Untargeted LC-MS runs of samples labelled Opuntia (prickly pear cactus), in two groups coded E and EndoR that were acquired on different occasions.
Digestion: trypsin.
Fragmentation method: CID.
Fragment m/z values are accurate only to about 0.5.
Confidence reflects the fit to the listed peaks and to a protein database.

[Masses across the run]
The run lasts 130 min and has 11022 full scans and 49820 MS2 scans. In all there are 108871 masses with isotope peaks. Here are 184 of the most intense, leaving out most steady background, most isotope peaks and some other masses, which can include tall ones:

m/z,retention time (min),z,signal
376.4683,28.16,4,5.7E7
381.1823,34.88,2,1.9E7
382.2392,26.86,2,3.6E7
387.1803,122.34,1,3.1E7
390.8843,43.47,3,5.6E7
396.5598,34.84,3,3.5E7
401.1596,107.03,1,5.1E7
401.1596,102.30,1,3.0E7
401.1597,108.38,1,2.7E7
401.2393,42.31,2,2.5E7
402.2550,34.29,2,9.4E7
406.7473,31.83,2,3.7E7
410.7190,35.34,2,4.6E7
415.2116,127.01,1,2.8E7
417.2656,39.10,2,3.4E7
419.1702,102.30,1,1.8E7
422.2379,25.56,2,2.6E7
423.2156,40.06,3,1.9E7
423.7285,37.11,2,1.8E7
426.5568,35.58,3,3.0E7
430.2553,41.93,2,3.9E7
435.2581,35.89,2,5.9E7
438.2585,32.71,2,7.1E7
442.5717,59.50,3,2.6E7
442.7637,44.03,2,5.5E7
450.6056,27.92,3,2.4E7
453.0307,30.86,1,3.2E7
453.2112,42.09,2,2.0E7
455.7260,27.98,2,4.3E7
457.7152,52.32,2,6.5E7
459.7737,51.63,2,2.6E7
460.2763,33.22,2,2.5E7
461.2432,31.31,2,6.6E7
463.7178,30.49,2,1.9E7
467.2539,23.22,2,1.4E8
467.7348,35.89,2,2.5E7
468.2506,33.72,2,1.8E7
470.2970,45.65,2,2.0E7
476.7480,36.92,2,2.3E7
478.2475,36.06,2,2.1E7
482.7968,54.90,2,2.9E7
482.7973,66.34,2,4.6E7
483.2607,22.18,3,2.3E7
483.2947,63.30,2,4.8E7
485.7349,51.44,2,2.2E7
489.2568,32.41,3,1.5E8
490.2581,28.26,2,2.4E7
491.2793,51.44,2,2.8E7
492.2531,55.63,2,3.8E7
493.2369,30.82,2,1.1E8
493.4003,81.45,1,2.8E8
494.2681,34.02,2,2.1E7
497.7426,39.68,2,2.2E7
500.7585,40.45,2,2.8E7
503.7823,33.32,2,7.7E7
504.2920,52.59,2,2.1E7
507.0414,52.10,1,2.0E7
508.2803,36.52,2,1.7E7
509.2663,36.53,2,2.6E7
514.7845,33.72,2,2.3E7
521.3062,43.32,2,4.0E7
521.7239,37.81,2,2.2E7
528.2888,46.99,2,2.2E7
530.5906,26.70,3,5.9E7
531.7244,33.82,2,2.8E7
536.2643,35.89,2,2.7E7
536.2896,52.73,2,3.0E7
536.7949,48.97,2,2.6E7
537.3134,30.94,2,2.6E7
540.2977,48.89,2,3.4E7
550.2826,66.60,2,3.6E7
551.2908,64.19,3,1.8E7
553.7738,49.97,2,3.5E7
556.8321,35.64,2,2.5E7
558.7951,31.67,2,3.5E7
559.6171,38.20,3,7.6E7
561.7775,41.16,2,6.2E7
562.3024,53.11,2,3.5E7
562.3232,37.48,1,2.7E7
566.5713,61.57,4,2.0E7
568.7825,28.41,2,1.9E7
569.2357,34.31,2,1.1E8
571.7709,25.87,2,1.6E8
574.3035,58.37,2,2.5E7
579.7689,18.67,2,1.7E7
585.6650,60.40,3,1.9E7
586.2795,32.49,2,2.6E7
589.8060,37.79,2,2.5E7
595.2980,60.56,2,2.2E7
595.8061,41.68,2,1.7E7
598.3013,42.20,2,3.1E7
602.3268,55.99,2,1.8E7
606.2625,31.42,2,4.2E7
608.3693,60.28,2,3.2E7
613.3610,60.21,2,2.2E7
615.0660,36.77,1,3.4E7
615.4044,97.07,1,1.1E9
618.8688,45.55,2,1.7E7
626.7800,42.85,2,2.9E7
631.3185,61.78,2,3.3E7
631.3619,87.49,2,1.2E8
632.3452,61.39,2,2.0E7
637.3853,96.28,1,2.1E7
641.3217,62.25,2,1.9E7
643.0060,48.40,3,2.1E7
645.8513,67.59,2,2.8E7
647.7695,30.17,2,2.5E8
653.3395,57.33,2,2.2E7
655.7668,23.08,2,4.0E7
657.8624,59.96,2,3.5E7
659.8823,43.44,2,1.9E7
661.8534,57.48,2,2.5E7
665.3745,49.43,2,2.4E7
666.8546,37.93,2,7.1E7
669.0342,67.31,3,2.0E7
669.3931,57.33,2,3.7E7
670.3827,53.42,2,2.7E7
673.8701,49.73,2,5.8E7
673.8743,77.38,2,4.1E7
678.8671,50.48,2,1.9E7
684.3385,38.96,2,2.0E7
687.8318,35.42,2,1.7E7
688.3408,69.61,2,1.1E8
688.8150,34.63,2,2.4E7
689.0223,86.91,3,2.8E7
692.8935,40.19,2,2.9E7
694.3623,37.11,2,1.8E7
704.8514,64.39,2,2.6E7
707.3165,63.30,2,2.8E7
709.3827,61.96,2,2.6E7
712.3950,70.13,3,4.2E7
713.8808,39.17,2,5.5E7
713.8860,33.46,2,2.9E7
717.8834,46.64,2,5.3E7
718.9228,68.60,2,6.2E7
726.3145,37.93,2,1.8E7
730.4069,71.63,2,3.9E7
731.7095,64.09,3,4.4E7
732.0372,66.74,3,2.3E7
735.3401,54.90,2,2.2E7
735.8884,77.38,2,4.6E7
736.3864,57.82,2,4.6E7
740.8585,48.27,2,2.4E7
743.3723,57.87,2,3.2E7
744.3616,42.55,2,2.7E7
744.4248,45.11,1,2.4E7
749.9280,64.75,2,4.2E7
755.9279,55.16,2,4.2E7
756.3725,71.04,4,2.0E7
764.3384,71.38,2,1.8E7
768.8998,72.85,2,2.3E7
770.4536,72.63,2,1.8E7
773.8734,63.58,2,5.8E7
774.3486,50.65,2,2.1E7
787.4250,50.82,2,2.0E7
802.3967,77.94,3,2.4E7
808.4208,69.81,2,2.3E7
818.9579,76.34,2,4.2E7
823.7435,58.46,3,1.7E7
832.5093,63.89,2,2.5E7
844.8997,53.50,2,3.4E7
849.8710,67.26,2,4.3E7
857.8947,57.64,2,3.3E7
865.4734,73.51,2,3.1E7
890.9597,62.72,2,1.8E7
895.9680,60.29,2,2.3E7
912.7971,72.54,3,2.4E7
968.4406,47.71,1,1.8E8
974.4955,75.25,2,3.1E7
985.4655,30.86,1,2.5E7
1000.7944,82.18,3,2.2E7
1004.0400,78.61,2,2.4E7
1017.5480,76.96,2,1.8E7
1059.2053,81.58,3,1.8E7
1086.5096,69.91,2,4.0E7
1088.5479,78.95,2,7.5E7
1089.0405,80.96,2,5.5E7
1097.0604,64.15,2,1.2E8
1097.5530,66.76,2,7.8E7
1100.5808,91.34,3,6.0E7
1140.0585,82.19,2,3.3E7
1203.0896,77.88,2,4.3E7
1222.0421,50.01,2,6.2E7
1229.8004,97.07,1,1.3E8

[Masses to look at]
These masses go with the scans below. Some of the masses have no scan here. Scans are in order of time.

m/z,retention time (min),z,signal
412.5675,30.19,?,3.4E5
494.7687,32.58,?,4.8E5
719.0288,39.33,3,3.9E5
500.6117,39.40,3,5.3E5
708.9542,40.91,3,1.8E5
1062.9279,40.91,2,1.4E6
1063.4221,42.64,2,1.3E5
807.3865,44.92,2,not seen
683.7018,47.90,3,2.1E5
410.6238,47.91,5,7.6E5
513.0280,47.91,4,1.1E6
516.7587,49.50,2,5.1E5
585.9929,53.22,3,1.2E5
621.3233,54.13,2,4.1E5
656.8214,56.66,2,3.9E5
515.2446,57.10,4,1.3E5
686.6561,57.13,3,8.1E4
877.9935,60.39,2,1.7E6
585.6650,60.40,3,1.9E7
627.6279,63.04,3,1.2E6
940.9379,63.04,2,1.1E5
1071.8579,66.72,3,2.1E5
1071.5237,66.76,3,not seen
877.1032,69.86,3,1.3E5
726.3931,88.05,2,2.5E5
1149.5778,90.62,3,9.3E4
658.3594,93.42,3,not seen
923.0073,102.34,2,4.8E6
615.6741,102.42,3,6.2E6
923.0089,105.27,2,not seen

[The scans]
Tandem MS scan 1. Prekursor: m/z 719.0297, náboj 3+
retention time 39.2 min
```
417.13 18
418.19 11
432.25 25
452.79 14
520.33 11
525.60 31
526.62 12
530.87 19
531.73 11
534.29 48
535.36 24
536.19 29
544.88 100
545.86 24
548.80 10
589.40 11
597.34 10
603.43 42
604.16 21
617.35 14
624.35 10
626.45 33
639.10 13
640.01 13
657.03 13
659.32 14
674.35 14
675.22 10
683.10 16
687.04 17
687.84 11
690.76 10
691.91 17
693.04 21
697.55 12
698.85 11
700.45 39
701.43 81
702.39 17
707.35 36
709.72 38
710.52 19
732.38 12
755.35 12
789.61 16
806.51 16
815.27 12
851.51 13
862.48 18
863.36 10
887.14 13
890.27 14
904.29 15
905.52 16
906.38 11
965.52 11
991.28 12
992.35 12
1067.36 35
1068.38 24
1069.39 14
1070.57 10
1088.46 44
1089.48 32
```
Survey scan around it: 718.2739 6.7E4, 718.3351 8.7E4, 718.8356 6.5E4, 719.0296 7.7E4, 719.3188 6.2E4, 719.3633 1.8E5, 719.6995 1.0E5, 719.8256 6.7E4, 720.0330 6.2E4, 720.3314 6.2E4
Matches:
  LAQHQPTQYPTSEELSIGR (99%)
Matched peaks:
y10++ 544.88
b9++ 534.29
y10 1088.46
b9 1067.36
y11++ 626.45
y10 isotope 1089.48
y4 432.25
b9 isotope 1068.38
b15++ 862.48
y14++ 789.61
b8 904.29
y8 890.27
b8++ 452.79
y6 674.35
y9 or b18++ 991.28

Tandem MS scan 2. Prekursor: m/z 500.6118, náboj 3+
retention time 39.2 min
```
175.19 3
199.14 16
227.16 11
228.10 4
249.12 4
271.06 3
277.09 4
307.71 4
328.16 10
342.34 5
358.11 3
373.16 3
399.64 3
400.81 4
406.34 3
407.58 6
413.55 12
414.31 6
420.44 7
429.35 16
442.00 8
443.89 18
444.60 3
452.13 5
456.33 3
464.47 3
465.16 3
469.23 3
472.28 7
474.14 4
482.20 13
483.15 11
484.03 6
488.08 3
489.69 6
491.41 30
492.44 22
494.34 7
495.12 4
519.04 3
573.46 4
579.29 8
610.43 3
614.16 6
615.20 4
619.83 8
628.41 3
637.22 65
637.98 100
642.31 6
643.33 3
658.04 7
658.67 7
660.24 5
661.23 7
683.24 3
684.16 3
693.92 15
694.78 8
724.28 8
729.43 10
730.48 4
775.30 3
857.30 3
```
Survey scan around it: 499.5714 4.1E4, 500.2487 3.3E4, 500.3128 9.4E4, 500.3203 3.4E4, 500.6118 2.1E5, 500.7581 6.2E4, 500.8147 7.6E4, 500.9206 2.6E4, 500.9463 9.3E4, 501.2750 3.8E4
Matches: unidentified

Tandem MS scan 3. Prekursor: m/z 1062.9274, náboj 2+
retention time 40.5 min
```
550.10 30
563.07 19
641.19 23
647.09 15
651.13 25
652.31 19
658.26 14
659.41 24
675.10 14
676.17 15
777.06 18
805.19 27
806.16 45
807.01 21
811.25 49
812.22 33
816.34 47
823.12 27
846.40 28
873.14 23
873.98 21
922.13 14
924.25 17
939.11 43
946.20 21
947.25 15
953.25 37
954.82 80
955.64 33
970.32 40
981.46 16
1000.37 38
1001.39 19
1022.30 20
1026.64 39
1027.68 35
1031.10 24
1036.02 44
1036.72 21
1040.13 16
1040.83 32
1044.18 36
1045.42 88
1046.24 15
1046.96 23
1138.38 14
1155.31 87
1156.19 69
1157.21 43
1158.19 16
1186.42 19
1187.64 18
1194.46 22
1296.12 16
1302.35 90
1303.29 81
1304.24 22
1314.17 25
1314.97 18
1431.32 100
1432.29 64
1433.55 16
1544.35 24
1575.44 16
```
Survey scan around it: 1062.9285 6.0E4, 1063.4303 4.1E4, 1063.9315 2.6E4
Matches:
  SEYNSLEFSEQC(+57.02)TNC(+57.02)EK (99%)
Matched peaks:
y11 1431.32
y10 1302.35
y9 1155.31
y10 isotope 1303.29
y15++ 954.82
y9 isotope 1156.19
y11 isotope 1432.29
y6 811.25
y13++ 816.34
b7-NH3 806.16
y7 939.11
b8 970.32
b8-NH3 953.25
y4 550.10
b7 823.12
b7-H2O 805.19
y5 651.13
b7-NH3 isotope 807.01
b10 1186.42
b5-H2O 563.07
b13 1575.44
b6-H2O 676.17
y7-NH3 922.13

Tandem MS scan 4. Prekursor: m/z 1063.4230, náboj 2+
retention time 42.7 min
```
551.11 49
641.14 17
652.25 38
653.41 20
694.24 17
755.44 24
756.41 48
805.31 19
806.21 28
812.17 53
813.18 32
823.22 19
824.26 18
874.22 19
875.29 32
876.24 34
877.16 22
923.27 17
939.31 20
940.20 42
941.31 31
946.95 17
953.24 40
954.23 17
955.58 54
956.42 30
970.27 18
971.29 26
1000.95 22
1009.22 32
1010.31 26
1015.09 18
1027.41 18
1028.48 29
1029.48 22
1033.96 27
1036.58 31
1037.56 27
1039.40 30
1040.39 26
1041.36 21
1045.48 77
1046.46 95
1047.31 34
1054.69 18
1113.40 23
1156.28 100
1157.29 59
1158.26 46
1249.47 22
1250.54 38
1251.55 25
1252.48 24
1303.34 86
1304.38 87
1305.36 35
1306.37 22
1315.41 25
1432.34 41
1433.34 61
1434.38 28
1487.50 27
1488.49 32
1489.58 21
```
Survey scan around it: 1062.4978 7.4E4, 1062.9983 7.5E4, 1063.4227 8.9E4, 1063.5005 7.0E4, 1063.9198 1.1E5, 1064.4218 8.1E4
Matches:
  SEYNSLEFSEQC(+57.02)TN(+0.98)C(+57.02)EK (95%)
Matched peaks:
y9 1156.28
y10 isotope 1304.38
y10 1303.34
y9 isotope 1157.29
y15++ 955.58
y6 812.17
y4 551.11
y7 940.20
y11 1432.34
y5 or y10++ 652.25
y6 isotope 813.18
y7 isotope 941.31
b7-NH3 806.21
b7 823.22
b7-H2O 805.31
b8 970.27
b6 694.24
y7-NH3 923.27

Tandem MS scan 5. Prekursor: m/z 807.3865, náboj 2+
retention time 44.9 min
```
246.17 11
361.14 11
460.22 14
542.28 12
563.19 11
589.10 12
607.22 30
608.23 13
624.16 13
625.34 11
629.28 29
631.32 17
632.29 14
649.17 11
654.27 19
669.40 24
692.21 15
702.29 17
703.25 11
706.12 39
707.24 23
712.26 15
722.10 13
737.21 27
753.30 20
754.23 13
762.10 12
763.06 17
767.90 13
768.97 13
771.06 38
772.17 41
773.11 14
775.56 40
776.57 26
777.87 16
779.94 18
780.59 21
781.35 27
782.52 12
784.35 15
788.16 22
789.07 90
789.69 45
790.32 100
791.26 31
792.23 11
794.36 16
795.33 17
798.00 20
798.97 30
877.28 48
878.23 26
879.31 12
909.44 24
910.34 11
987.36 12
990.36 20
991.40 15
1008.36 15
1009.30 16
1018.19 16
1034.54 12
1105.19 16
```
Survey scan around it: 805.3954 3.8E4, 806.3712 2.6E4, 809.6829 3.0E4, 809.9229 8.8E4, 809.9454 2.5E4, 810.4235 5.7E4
Matches:
  IYAEM(+15.99)IGNVM(+15.99)VDAR (99%)
Matched peaks:
y8 877.28
y6 706.12
y5 607.22
b6 737.21
y8 isotope 878.23
y12++ 669.40
y6 isotope 707.24
y9 990.36
b7 794.36
y9 isotope 991.40
y4 460.22
b5 624.16
y5 isotope 608.23
y2 246.17
y3 361.14

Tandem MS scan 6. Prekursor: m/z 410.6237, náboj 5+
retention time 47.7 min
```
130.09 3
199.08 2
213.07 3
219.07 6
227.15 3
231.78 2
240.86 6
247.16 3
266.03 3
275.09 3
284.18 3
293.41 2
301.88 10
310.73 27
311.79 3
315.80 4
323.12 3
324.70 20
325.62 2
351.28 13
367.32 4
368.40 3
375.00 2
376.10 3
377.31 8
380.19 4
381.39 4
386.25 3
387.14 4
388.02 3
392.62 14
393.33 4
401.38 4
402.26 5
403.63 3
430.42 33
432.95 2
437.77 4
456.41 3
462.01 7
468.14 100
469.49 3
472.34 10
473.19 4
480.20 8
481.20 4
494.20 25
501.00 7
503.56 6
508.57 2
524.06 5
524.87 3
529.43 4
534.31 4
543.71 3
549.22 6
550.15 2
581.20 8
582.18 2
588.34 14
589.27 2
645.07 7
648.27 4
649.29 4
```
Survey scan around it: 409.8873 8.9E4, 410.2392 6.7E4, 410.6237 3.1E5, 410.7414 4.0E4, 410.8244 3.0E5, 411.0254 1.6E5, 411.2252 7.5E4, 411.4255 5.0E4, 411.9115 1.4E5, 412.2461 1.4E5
Matches:
  YKQEVLLGHLDWSPVHK (99%)
Matched peaks:
y12+++ 468.14
y11+++ 430.42
b5++ 324.70
y10++ 588.34
y10+++ 392.62
y6++ 377.31
y4 480.20
b5 648.27

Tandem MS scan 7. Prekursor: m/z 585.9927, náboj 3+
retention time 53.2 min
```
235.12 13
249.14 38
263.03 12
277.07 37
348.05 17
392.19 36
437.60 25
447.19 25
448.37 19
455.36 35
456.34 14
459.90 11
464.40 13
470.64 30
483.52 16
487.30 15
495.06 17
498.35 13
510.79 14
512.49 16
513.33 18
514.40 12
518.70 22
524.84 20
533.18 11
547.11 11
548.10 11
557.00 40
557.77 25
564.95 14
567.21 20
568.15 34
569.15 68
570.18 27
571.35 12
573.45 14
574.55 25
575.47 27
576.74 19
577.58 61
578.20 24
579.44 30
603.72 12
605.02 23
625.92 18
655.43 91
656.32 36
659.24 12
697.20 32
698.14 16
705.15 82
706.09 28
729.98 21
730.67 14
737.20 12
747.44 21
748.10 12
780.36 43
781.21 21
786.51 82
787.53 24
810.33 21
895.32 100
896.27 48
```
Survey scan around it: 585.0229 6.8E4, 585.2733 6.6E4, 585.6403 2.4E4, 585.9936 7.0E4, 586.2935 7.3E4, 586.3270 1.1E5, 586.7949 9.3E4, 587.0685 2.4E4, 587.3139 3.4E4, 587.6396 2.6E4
Matches:
  SPYVTALN(+0.98)VLQAHTLK (85%)
Matched peaks:
y12++ 655.43
y13++ 705.15
y14++ 786.51
y5 569.15
y15+++ 557.00
y8++ 455.36
y6 697.20
y5 isotope 570.18
b4 447.19
y11++ 605.02
y7 810.33
b3 348.05
y4 498.35
b5 548.10

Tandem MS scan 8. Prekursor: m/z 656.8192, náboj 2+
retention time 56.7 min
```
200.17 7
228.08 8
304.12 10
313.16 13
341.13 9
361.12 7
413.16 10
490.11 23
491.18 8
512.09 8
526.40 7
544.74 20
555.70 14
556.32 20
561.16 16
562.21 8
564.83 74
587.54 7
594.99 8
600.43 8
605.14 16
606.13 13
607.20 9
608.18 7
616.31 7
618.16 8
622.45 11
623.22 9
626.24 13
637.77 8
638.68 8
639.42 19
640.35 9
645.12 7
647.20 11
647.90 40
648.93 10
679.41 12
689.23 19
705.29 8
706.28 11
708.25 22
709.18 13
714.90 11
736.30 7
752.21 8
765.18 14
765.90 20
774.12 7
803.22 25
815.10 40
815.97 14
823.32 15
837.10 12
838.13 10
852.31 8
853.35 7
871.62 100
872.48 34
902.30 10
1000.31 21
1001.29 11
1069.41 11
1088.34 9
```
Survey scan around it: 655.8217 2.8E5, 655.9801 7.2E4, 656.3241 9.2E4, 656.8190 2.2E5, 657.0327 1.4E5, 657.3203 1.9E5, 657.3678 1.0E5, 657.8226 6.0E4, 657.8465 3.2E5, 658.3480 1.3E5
Matches:
  AIQYEFAWER (99%)
Matched peaks:
y8++ 564.83
parent-H2O++ 647.90
y3 490.11
y5 708.25
y7 1000.31
b5 605.14
y4 561.16
b7 823.32
b3 313.16
y5 isotope 709.18
y7 isotope 1001.29
y2 304.12
y3 isotope 491.18
b6 752.21

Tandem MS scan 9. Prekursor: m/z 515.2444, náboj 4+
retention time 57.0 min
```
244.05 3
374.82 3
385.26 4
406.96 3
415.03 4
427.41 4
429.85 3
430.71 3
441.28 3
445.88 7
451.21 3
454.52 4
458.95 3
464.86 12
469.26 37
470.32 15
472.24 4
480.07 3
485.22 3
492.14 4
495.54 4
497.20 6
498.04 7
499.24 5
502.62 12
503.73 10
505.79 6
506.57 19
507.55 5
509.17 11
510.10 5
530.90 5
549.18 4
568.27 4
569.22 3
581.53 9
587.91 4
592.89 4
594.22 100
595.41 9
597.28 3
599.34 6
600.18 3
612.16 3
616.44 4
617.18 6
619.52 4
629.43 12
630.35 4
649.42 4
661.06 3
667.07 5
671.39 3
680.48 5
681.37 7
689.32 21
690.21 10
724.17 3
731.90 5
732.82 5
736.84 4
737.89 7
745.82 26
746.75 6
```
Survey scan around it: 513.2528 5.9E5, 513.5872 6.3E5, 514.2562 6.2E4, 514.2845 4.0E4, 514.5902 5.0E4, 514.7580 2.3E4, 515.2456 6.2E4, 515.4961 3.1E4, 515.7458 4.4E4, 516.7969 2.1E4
Matches:
  C(+57.02)DFEDC(+57.02)HWLNIVPKPK (99%)
Matched peaks:
y4 469.26
b11++ 745.82
b10++ 689.32
y4 isotope 470.32
y11+++ 464.86

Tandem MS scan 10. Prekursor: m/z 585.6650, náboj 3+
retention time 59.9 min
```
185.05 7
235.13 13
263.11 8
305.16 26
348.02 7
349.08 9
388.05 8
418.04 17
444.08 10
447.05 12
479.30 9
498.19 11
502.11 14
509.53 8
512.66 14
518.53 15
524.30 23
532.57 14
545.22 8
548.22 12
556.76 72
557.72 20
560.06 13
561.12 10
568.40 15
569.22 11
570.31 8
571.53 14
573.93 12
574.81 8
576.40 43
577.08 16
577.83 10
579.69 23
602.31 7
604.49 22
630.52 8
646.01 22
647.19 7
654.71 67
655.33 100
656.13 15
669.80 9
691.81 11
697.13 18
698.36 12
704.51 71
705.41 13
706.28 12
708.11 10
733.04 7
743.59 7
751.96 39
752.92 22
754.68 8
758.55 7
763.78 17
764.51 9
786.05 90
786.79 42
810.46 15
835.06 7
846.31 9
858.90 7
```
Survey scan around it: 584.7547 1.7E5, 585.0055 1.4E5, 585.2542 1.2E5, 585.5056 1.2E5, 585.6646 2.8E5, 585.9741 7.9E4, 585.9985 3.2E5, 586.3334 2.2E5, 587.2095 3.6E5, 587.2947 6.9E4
Against scan 7, the neutral mass is about 0.98 Da lighter. Shared peaks include that scan's b3, b5, y4, y7, y12++, y14++ and y15+++.
Matches:
  SPYVTALNVLQAHTLK (99%)
Matched peaks:
y12++ 655.33
y14++ 786.05
y15+++ 556.76
y13++ 704.51
y11++ 604.49
y7 810.46
y9++ 512.66
b5 548.22
y4 498.19
b8 846.31
b3 348.02
b2 185.05

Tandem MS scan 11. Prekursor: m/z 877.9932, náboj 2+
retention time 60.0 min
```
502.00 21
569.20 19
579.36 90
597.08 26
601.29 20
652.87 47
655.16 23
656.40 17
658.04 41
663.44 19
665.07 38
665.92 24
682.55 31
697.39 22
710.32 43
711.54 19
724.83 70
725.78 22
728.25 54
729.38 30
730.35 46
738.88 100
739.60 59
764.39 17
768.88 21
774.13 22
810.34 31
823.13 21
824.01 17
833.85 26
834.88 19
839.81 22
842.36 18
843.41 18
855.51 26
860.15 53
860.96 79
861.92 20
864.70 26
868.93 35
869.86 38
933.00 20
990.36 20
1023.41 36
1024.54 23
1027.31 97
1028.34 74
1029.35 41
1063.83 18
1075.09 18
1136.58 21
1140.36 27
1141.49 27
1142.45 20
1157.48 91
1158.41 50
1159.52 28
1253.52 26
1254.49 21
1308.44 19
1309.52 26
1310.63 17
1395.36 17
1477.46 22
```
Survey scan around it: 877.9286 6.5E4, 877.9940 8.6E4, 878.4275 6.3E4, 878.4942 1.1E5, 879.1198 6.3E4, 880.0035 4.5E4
Relative to scan 7, this peptide measures about 0.98 Da lighter. Shared peaks include scan 7's y5, y6, y7 and y12++.
Matches:
  SPYVTALNVLQAHTLK (90%)
Matched peaks:
parent-NH3++ 869.86
y9 1023.41
parent-H2O++ 868.93
y7 810.34
y12++ 655.16
y9 isotope 1024.54
y6 697.39
y10 1136.58
b6-H2O 601.29
y5 569.20

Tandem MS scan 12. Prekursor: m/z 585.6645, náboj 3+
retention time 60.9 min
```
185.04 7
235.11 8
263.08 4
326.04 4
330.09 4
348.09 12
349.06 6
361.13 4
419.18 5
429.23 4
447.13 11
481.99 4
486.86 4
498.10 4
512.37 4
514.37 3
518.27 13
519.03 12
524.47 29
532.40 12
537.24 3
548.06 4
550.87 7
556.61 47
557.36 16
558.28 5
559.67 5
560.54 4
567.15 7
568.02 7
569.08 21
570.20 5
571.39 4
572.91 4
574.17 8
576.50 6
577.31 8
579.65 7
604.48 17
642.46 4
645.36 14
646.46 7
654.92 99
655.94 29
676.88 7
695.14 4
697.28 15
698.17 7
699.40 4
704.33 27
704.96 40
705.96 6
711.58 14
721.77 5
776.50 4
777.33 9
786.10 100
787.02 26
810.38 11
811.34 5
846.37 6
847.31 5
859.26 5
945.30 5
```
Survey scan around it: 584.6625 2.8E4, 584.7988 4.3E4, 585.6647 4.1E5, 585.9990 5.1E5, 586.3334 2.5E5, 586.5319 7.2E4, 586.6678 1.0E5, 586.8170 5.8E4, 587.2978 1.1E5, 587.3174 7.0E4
The same neutral mass as scan 11, in a different charge state. Recurring here: scan 11's y6, y7 and y12++.
Matches:
  SPYVTALNVLQAHTLK (99%)
Matched peaks:
y14++ 786.10
y12++ 654.92
y15+++ 556.61
y14+++ 524.47
y13++ or a7 704.33
y10++ or y5 569.08
y11++ 604.48
y6 697.28
b3 348.09
b4 447.13
y7 810.38
y14-NH3++ or y14-H2O++ 777.33
y6 isotope 698.17
b2 185.04
b8 846.37
y7 isotope 811.34
a4 419.18
y9++ 512.37
b3-H2O 330.09
y3 361.13

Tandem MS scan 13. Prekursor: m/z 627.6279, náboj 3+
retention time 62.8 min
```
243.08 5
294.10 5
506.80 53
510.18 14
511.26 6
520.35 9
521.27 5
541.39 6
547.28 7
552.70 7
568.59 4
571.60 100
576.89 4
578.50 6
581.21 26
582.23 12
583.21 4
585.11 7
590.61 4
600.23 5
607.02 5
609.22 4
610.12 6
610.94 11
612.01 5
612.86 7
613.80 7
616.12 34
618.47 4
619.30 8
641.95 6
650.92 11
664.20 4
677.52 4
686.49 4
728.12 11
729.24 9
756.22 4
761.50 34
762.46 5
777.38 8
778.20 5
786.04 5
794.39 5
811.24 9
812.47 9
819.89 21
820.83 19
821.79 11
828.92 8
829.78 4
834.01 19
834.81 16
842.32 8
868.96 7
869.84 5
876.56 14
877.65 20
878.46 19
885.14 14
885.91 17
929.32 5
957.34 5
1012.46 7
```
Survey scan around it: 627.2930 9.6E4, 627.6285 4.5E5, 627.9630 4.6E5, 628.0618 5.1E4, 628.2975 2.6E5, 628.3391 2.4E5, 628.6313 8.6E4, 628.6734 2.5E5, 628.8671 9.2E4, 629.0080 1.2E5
Matches:
  IEKDFGSFDNFASEFK (99%)
Matched peaks:
y5 581.21
y14++ 819.89
y4 510.18
y5 isotope 582.23
y6 728.12
b11++ 650.92
b9++ 520.35
y7 842.32
b7 777.38
y9++ 552.70
y4 isotope 511.26
y2 294.10
y8 957.34
b14++ 794.39
b2 243.08
b12++ 686.49

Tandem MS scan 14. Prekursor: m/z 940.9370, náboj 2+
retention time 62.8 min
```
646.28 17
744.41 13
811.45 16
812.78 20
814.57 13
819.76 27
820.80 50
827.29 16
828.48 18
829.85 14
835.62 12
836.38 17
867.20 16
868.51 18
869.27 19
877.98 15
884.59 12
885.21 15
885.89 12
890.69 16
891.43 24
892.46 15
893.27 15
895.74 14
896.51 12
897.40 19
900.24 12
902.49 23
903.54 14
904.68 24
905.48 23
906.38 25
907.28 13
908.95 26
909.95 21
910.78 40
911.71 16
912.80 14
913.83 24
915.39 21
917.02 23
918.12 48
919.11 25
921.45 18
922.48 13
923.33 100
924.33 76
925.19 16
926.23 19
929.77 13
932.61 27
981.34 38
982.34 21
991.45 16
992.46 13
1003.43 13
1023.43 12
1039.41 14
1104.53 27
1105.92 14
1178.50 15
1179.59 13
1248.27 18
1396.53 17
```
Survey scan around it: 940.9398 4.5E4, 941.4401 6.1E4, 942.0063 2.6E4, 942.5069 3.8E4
Matches:
  IEKDFGSFDNFASEFK (90%)
Matched peaks:
y9 1104.53
b8-H2O 906.38
b9 1039.41
b8-H2O isotope 907.28
y15++ 884.59

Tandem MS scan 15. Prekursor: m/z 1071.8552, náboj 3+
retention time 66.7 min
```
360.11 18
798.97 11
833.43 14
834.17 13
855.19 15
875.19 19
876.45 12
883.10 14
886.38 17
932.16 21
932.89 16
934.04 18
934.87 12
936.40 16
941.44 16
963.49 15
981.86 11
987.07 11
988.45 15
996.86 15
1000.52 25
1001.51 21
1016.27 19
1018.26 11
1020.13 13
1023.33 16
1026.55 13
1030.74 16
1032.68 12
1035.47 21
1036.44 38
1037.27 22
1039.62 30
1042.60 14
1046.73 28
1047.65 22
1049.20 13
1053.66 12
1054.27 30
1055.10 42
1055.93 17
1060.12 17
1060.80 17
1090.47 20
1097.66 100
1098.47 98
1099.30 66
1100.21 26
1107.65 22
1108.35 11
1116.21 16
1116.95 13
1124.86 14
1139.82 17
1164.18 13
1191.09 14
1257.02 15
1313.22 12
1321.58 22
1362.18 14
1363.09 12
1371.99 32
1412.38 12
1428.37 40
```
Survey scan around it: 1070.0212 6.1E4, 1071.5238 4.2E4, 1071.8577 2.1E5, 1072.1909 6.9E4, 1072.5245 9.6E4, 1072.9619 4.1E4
Matches:
  LNDHFPLVVWQTGSGTQ(+0.98)SNMNANEVIANR (40%)
  LNDHFPLVVWQTGSGTQSN(+0.98)MNANEVIANR (20%)
  LNDHFPLVVWQ(+0.98)TGSGTQSNMNANEVIANR (10%)
  LNDHFPLVVWQTGSGTQSNMN(+0.98)ANEVIANR (10%)
Positional isomers that this scan does not fully resolve.
Matched peaks, taking the likeliest candidate:
y9 1000.52
b20++ 1107.65
b24++ or a11 1321.58
b9 1035.47
y20++ 1090.47
y3 360.11
y8 886.38
y21++ 1139.82
b17++ 941.44
b8 936.40
y19++ 996.86
b23++ 1257.02
b22-H2O++ 1191.09
b25-H2O++ 1362.18

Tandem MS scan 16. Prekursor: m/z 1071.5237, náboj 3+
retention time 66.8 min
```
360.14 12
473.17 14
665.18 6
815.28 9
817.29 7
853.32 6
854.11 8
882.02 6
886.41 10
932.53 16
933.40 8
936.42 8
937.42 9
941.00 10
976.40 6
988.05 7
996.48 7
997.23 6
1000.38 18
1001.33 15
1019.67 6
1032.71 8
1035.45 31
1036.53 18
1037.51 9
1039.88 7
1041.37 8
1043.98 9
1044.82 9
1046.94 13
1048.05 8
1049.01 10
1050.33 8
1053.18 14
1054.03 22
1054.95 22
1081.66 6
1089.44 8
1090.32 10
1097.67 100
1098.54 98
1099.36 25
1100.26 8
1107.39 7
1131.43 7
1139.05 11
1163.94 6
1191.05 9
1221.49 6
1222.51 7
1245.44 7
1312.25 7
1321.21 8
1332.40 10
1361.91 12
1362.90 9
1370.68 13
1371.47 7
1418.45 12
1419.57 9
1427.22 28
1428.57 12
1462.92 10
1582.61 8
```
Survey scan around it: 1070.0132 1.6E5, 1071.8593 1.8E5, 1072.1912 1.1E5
Matches:
  LNDHFPLVVWQTGSGTQSNMNANEVIANR (99%)
Matched peaks:
b9 1035.45
b26++ 1427.22
b9 isotope 1036.53
y9 1000.38
y18++ 932.53
y4 473.17
b25++ 1370.68
y3 360.14
y21++ 1139.05
b17++ 941.00
b27++ 1462.92
y8 886.41
y12 1332.40
y7 815.28
b22-NH3++ or b22-H2O++ 1191.05
b8 936.42
b19++ 1041.37
y20++ 1089.44
b24++ 1321.21
y19++ 996.48
y11 1245.44
y10 1131.43
b15-H2O++ 817.29
b20++ 1107.39
y16++ 853.32
b21++ 1163.94
b10 1221.49
y17++ 882.02

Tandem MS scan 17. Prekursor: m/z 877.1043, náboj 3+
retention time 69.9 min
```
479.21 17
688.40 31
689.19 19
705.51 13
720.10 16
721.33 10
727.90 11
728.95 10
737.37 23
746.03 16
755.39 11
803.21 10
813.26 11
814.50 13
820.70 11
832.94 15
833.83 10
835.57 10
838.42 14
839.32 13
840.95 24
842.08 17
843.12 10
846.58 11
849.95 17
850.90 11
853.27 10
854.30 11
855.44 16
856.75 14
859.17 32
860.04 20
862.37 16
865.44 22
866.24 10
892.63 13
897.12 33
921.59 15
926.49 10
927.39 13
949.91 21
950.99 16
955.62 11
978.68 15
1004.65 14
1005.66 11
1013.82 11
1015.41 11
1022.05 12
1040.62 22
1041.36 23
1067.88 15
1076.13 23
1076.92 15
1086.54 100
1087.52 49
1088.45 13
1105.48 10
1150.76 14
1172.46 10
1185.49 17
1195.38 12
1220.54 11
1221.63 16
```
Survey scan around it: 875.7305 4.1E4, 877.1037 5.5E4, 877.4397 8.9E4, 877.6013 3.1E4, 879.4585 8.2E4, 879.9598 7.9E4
Matches:
  VAASGTDTTFGLVSC(+57.02)GTGAGVQIFANK (90%)
Matched peaks:
b20-H2O++ 897.12
y8-NH3 859.17
b23++ 1076.13
y8-NH3 isotope 860.04
y4 479.21
y6 720.10
y23++ 1150.76
b13 1220.54
b17++ 813.26
y11 1105.48

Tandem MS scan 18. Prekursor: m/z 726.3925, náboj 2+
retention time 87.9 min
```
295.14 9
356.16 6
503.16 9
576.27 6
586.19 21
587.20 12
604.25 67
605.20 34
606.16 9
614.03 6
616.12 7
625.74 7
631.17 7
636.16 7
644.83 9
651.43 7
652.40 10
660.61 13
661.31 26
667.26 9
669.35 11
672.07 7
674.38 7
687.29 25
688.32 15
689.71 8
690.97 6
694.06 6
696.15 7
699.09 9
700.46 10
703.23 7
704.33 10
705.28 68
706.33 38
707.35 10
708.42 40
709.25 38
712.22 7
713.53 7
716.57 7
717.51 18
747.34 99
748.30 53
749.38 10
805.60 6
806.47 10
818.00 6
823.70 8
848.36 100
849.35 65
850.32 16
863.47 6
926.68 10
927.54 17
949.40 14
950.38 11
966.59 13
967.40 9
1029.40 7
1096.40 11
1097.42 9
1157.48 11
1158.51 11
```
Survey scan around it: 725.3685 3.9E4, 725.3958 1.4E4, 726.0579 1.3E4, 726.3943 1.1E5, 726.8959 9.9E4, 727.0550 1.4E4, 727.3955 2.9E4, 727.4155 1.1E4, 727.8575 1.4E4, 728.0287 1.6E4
Matches:
  ELLFTTPGGLQYL (99%)
Matched peaks:
y8 848.36
y7 747.34
b6 705.28
b5 604.25
y8 isotope 849.35
y7 isotope 748.30
b6 isotope 706.33
b5 isotope 605.20
b6-H2O 687.29
b5-H2O 586.19
parent-H2O++ 717.51
b6-H2O isotope 688.32
y9 949.40
y10 1096.40
y9 isotope 950.38
b11 1157.48
b4 503.16
y10 isotope 1097.42
y2 295.14
b10 1029.40
b3 356.16

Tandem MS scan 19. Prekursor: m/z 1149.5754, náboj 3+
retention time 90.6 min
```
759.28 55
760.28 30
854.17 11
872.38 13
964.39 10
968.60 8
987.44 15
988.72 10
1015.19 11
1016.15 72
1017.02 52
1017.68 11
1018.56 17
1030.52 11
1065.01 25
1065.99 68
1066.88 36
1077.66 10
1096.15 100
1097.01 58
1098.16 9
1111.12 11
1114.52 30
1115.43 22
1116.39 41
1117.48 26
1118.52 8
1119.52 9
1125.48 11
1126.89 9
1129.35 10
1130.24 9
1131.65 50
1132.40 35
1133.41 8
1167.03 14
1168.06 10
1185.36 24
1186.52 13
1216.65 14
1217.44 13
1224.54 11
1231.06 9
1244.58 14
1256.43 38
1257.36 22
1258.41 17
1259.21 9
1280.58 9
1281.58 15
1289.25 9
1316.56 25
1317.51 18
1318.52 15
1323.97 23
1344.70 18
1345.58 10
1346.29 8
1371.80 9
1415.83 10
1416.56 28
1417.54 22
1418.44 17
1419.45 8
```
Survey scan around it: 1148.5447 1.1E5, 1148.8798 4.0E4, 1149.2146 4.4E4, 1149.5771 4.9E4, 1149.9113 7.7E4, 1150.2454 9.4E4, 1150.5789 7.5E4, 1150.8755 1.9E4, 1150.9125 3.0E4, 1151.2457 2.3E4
Matches:
  ELVDDLAMQVAAC(+57.02)PQVQYVSIEDIPESIVSK (90%)
Matched peaks:
y19++ 1096.15
y18++ 1016.15
b19++ 1065.99
y7 759.28
y20++ 1131.65
y10 1116.39
b12 1256.43
b10 1114.52
y7 isotope 760.28
b13 1416.56
y10 isotope 1117.48
y12 1316.56
b11 1185.36
b13 isotope 1417.54
b10 isotope 1115.43
b12 isotope 1257.36
y12 isotope 1317.51
b24++ 1344.70
y9 987.44
y22++ 1216.65
y21++ 1167.03
y8 872.38
b11 isotope 1186.52
y13 1415.83
y23++ 1280.58
y24++ 1346.29

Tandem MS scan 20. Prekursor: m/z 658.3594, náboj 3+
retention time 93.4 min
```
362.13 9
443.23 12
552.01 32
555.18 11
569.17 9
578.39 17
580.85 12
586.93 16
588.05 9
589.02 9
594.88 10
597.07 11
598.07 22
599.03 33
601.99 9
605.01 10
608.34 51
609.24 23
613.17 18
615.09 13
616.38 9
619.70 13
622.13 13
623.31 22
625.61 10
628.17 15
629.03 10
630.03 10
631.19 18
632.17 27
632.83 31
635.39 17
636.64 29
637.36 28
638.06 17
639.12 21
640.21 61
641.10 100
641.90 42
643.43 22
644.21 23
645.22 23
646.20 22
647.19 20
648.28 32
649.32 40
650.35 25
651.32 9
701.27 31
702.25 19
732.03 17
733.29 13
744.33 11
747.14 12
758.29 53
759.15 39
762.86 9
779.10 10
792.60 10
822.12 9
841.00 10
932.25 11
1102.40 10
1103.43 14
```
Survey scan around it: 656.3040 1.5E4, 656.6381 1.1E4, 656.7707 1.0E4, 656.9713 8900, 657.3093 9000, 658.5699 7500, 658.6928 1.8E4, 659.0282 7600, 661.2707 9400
Matches:
  GYLQDAVLELLGPELSQK (90%)
Matched peaks:
y7 758.29
b11++ 608.34
b6 648.28
b10++ 552.01
y6 701.27
b6-NH3 631.19
b7 747.14
b10 1102.40
y3 362.13

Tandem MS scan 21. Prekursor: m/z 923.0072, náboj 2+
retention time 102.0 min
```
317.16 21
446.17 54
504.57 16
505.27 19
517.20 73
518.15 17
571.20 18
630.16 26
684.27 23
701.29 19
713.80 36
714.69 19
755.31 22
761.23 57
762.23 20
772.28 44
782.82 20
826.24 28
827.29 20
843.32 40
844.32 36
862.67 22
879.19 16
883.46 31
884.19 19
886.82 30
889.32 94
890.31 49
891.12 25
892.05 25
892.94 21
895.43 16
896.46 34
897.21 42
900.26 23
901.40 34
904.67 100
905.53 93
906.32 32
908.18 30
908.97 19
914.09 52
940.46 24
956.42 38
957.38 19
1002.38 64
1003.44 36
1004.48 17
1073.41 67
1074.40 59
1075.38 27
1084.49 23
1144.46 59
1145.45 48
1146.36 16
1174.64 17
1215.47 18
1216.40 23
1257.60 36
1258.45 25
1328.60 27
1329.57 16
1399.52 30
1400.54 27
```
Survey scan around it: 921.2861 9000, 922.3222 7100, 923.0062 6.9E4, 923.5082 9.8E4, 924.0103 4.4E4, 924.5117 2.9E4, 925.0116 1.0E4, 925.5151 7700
Matches:
  QAQFLLAAIQMIAEAAR (99%)
Matched peaks:
y8 889.32
y5 517.20
y10 1073.41
y9 1002.38
y11 1144.46
y7 761.23
y4 446.17
parent-H2O++ 914.09
y8 isotope 890.31
y11 isotope 1145.45
b7 772.28
b8 843.32
b9 956.42
y12 1257.60
y9 isotope 1003.44
b13 1399.52
b8-NH3 826.24
b12 1328.60
b13 isotope 1400.54
y6 630.16
y12 isotope 1258.45
b6-NH3 684.27
b10 1084.49
b7-NH3 755.31
y3 317.16
y7 isotope 762.23
b9 isotope 957.38
b6 701.29
b5-NH3 571.20
b11 1215.47
y5 isotope 518.15
b12 isotope 1329.57

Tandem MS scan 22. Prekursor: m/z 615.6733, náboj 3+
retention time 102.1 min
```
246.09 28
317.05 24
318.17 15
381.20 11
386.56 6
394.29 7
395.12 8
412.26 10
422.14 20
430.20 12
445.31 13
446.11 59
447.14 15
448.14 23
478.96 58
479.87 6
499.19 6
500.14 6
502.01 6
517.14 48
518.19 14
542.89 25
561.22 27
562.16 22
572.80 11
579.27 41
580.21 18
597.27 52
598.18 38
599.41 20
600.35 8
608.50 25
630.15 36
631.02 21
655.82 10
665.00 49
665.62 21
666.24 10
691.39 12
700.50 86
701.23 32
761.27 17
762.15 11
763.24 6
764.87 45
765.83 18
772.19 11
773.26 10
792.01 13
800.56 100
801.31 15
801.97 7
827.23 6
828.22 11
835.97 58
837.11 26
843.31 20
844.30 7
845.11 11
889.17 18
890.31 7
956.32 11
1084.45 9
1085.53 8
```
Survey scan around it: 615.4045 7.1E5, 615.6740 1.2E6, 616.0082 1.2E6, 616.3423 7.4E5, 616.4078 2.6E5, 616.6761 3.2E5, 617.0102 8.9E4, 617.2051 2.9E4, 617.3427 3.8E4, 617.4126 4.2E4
Same neutral mass as scan 21, at another charge and at about the same time. The peaks in common include that scan's b8, b9, b10, y3, y4, y5, y6 and y7.
Matches:
  QAQFLLAAIQMIAEAAR (99%)
Matched peaks:
b15++ 800.56
b13++ 700.50
y4 446.11
b9++ 478.96
b16++ 835.97
b12++ 665.00
y5 517.14
b14++ 764.87
y6 630.15
b6 701.23
y2 246.09
b10++ 542.89
b11++ 608.50
y3 317.05
b8 843.31
b8++ 422.14
y7 761.27
y5 isotope 518.19
y8++ 445.31
b13-H2O++ 691.39
y11++ 572.80
b7 772.19
b9 956.32
y7 isotope 762.15
y7++ 381.20
b12-H2O++ 655.82
b10 1084.45
b8 isotope 844.30
y5-NH3 500.14
b7++ 386.56
y5-H2O 499.19

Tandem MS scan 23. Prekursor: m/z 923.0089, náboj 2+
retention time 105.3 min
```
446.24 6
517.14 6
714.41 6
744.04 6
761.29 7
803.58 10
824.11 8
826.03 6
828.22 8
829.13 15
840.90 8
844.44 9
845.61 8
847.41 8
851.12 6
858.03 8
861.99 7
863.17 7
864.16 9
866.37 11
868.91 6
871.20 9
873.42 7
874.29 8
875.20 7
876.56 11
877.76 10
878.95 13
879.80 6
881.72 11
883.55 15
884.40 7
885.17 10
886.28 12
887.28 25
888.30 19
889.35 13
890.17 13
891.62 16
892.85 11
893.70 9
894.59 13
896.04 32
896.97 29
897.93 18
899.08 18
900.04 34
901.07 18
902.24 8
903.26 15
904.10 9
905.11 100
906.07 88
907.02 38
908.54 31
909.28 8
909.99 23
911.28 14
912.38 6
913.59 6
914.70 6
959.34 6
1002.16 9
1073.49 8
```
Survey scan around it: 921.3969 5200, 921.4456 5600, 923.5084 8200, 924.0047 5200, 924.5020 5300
Same precursor as scan 21, but 3 min later. Shared peaks include that scan's y4, y5, y7 and y10.
Matches:
  QAQFLLAAIQMIAEAAR (75%)
Matched peaks:
y10 1073.49
y7 761.29
y5 517.14
y4 446.24

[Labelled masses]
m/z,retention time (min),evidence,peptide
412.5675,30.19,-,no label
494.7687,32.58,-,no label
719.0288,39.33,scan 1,LAQHQPTQYPTSEELSIGR
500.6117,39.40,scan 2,no label
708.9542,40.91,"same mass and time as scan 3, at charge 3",SEYNSLEFSEQC(+57.02)TNC(+57.02)EK
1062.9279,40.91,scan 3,SEYNSLEFSEQC(+57.02)TNC(+57.02)EK
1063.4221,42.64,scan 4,SEYNSLEFSEQC(+57.02)TN(+0.98)C(+57.02)EK
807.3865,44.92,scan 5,IYAEM(+15.99)IGNVM(+15.99)VDAR
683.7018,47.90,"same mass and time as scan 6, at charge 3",YKQEVLLGHLDWSPVHK
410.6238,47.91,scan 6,YKQEVLLGHLDWSPVHK
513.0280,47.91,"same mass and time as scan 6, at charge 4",YKQEVLLGHLDWSPVHK
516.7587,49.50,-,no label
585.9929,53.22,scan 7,SPYVTALN(+0.98)VLQAHTLK
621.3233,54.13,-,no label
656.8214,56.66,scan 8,AIQYEFAWER
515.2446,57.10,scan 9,C(+57.02)DFEDC(+57.02)HWLNIVPKPK
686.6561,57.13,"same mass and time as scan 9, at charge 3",C(+57.02)DFEDC(+57.02)HWLNIVPKPK
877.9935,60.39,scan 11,SPYVTALNVLQAHTLK
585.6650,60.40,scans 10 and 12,SPYVTALNVLQAHTLK
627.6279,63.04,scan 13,IEKDFGSFDNFASEFK
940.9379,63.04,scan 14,IEKDFGSFDNFASEFK
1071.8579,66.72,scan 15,LNDHFPLVVWQTGSGTQ(+0.98)SNMNANEVIANR (only a guess)
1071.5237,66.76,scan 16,LNDHFPLVVWQTGSGTQSNMNANEVIANR
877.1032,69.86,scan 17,VAASGTDTTFGLVSC(+57.02)GTGAGVQIFANK
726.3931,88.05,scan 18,ELLFTTPGGLQYL
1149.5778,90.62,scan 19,ELVDDLAMQVAAC(+57.02)PQVQYVSIEDIPESIVSK
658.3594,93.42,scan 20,GYLQDAVLELLGPELSQK
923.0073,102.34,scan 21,QAQFLLAAIQMIAEAAR
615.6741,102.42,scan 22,QAQFLLAAIQMIAEAAR
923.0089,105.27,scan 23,QAQFLLAAIQMIAEAAR (uncertain)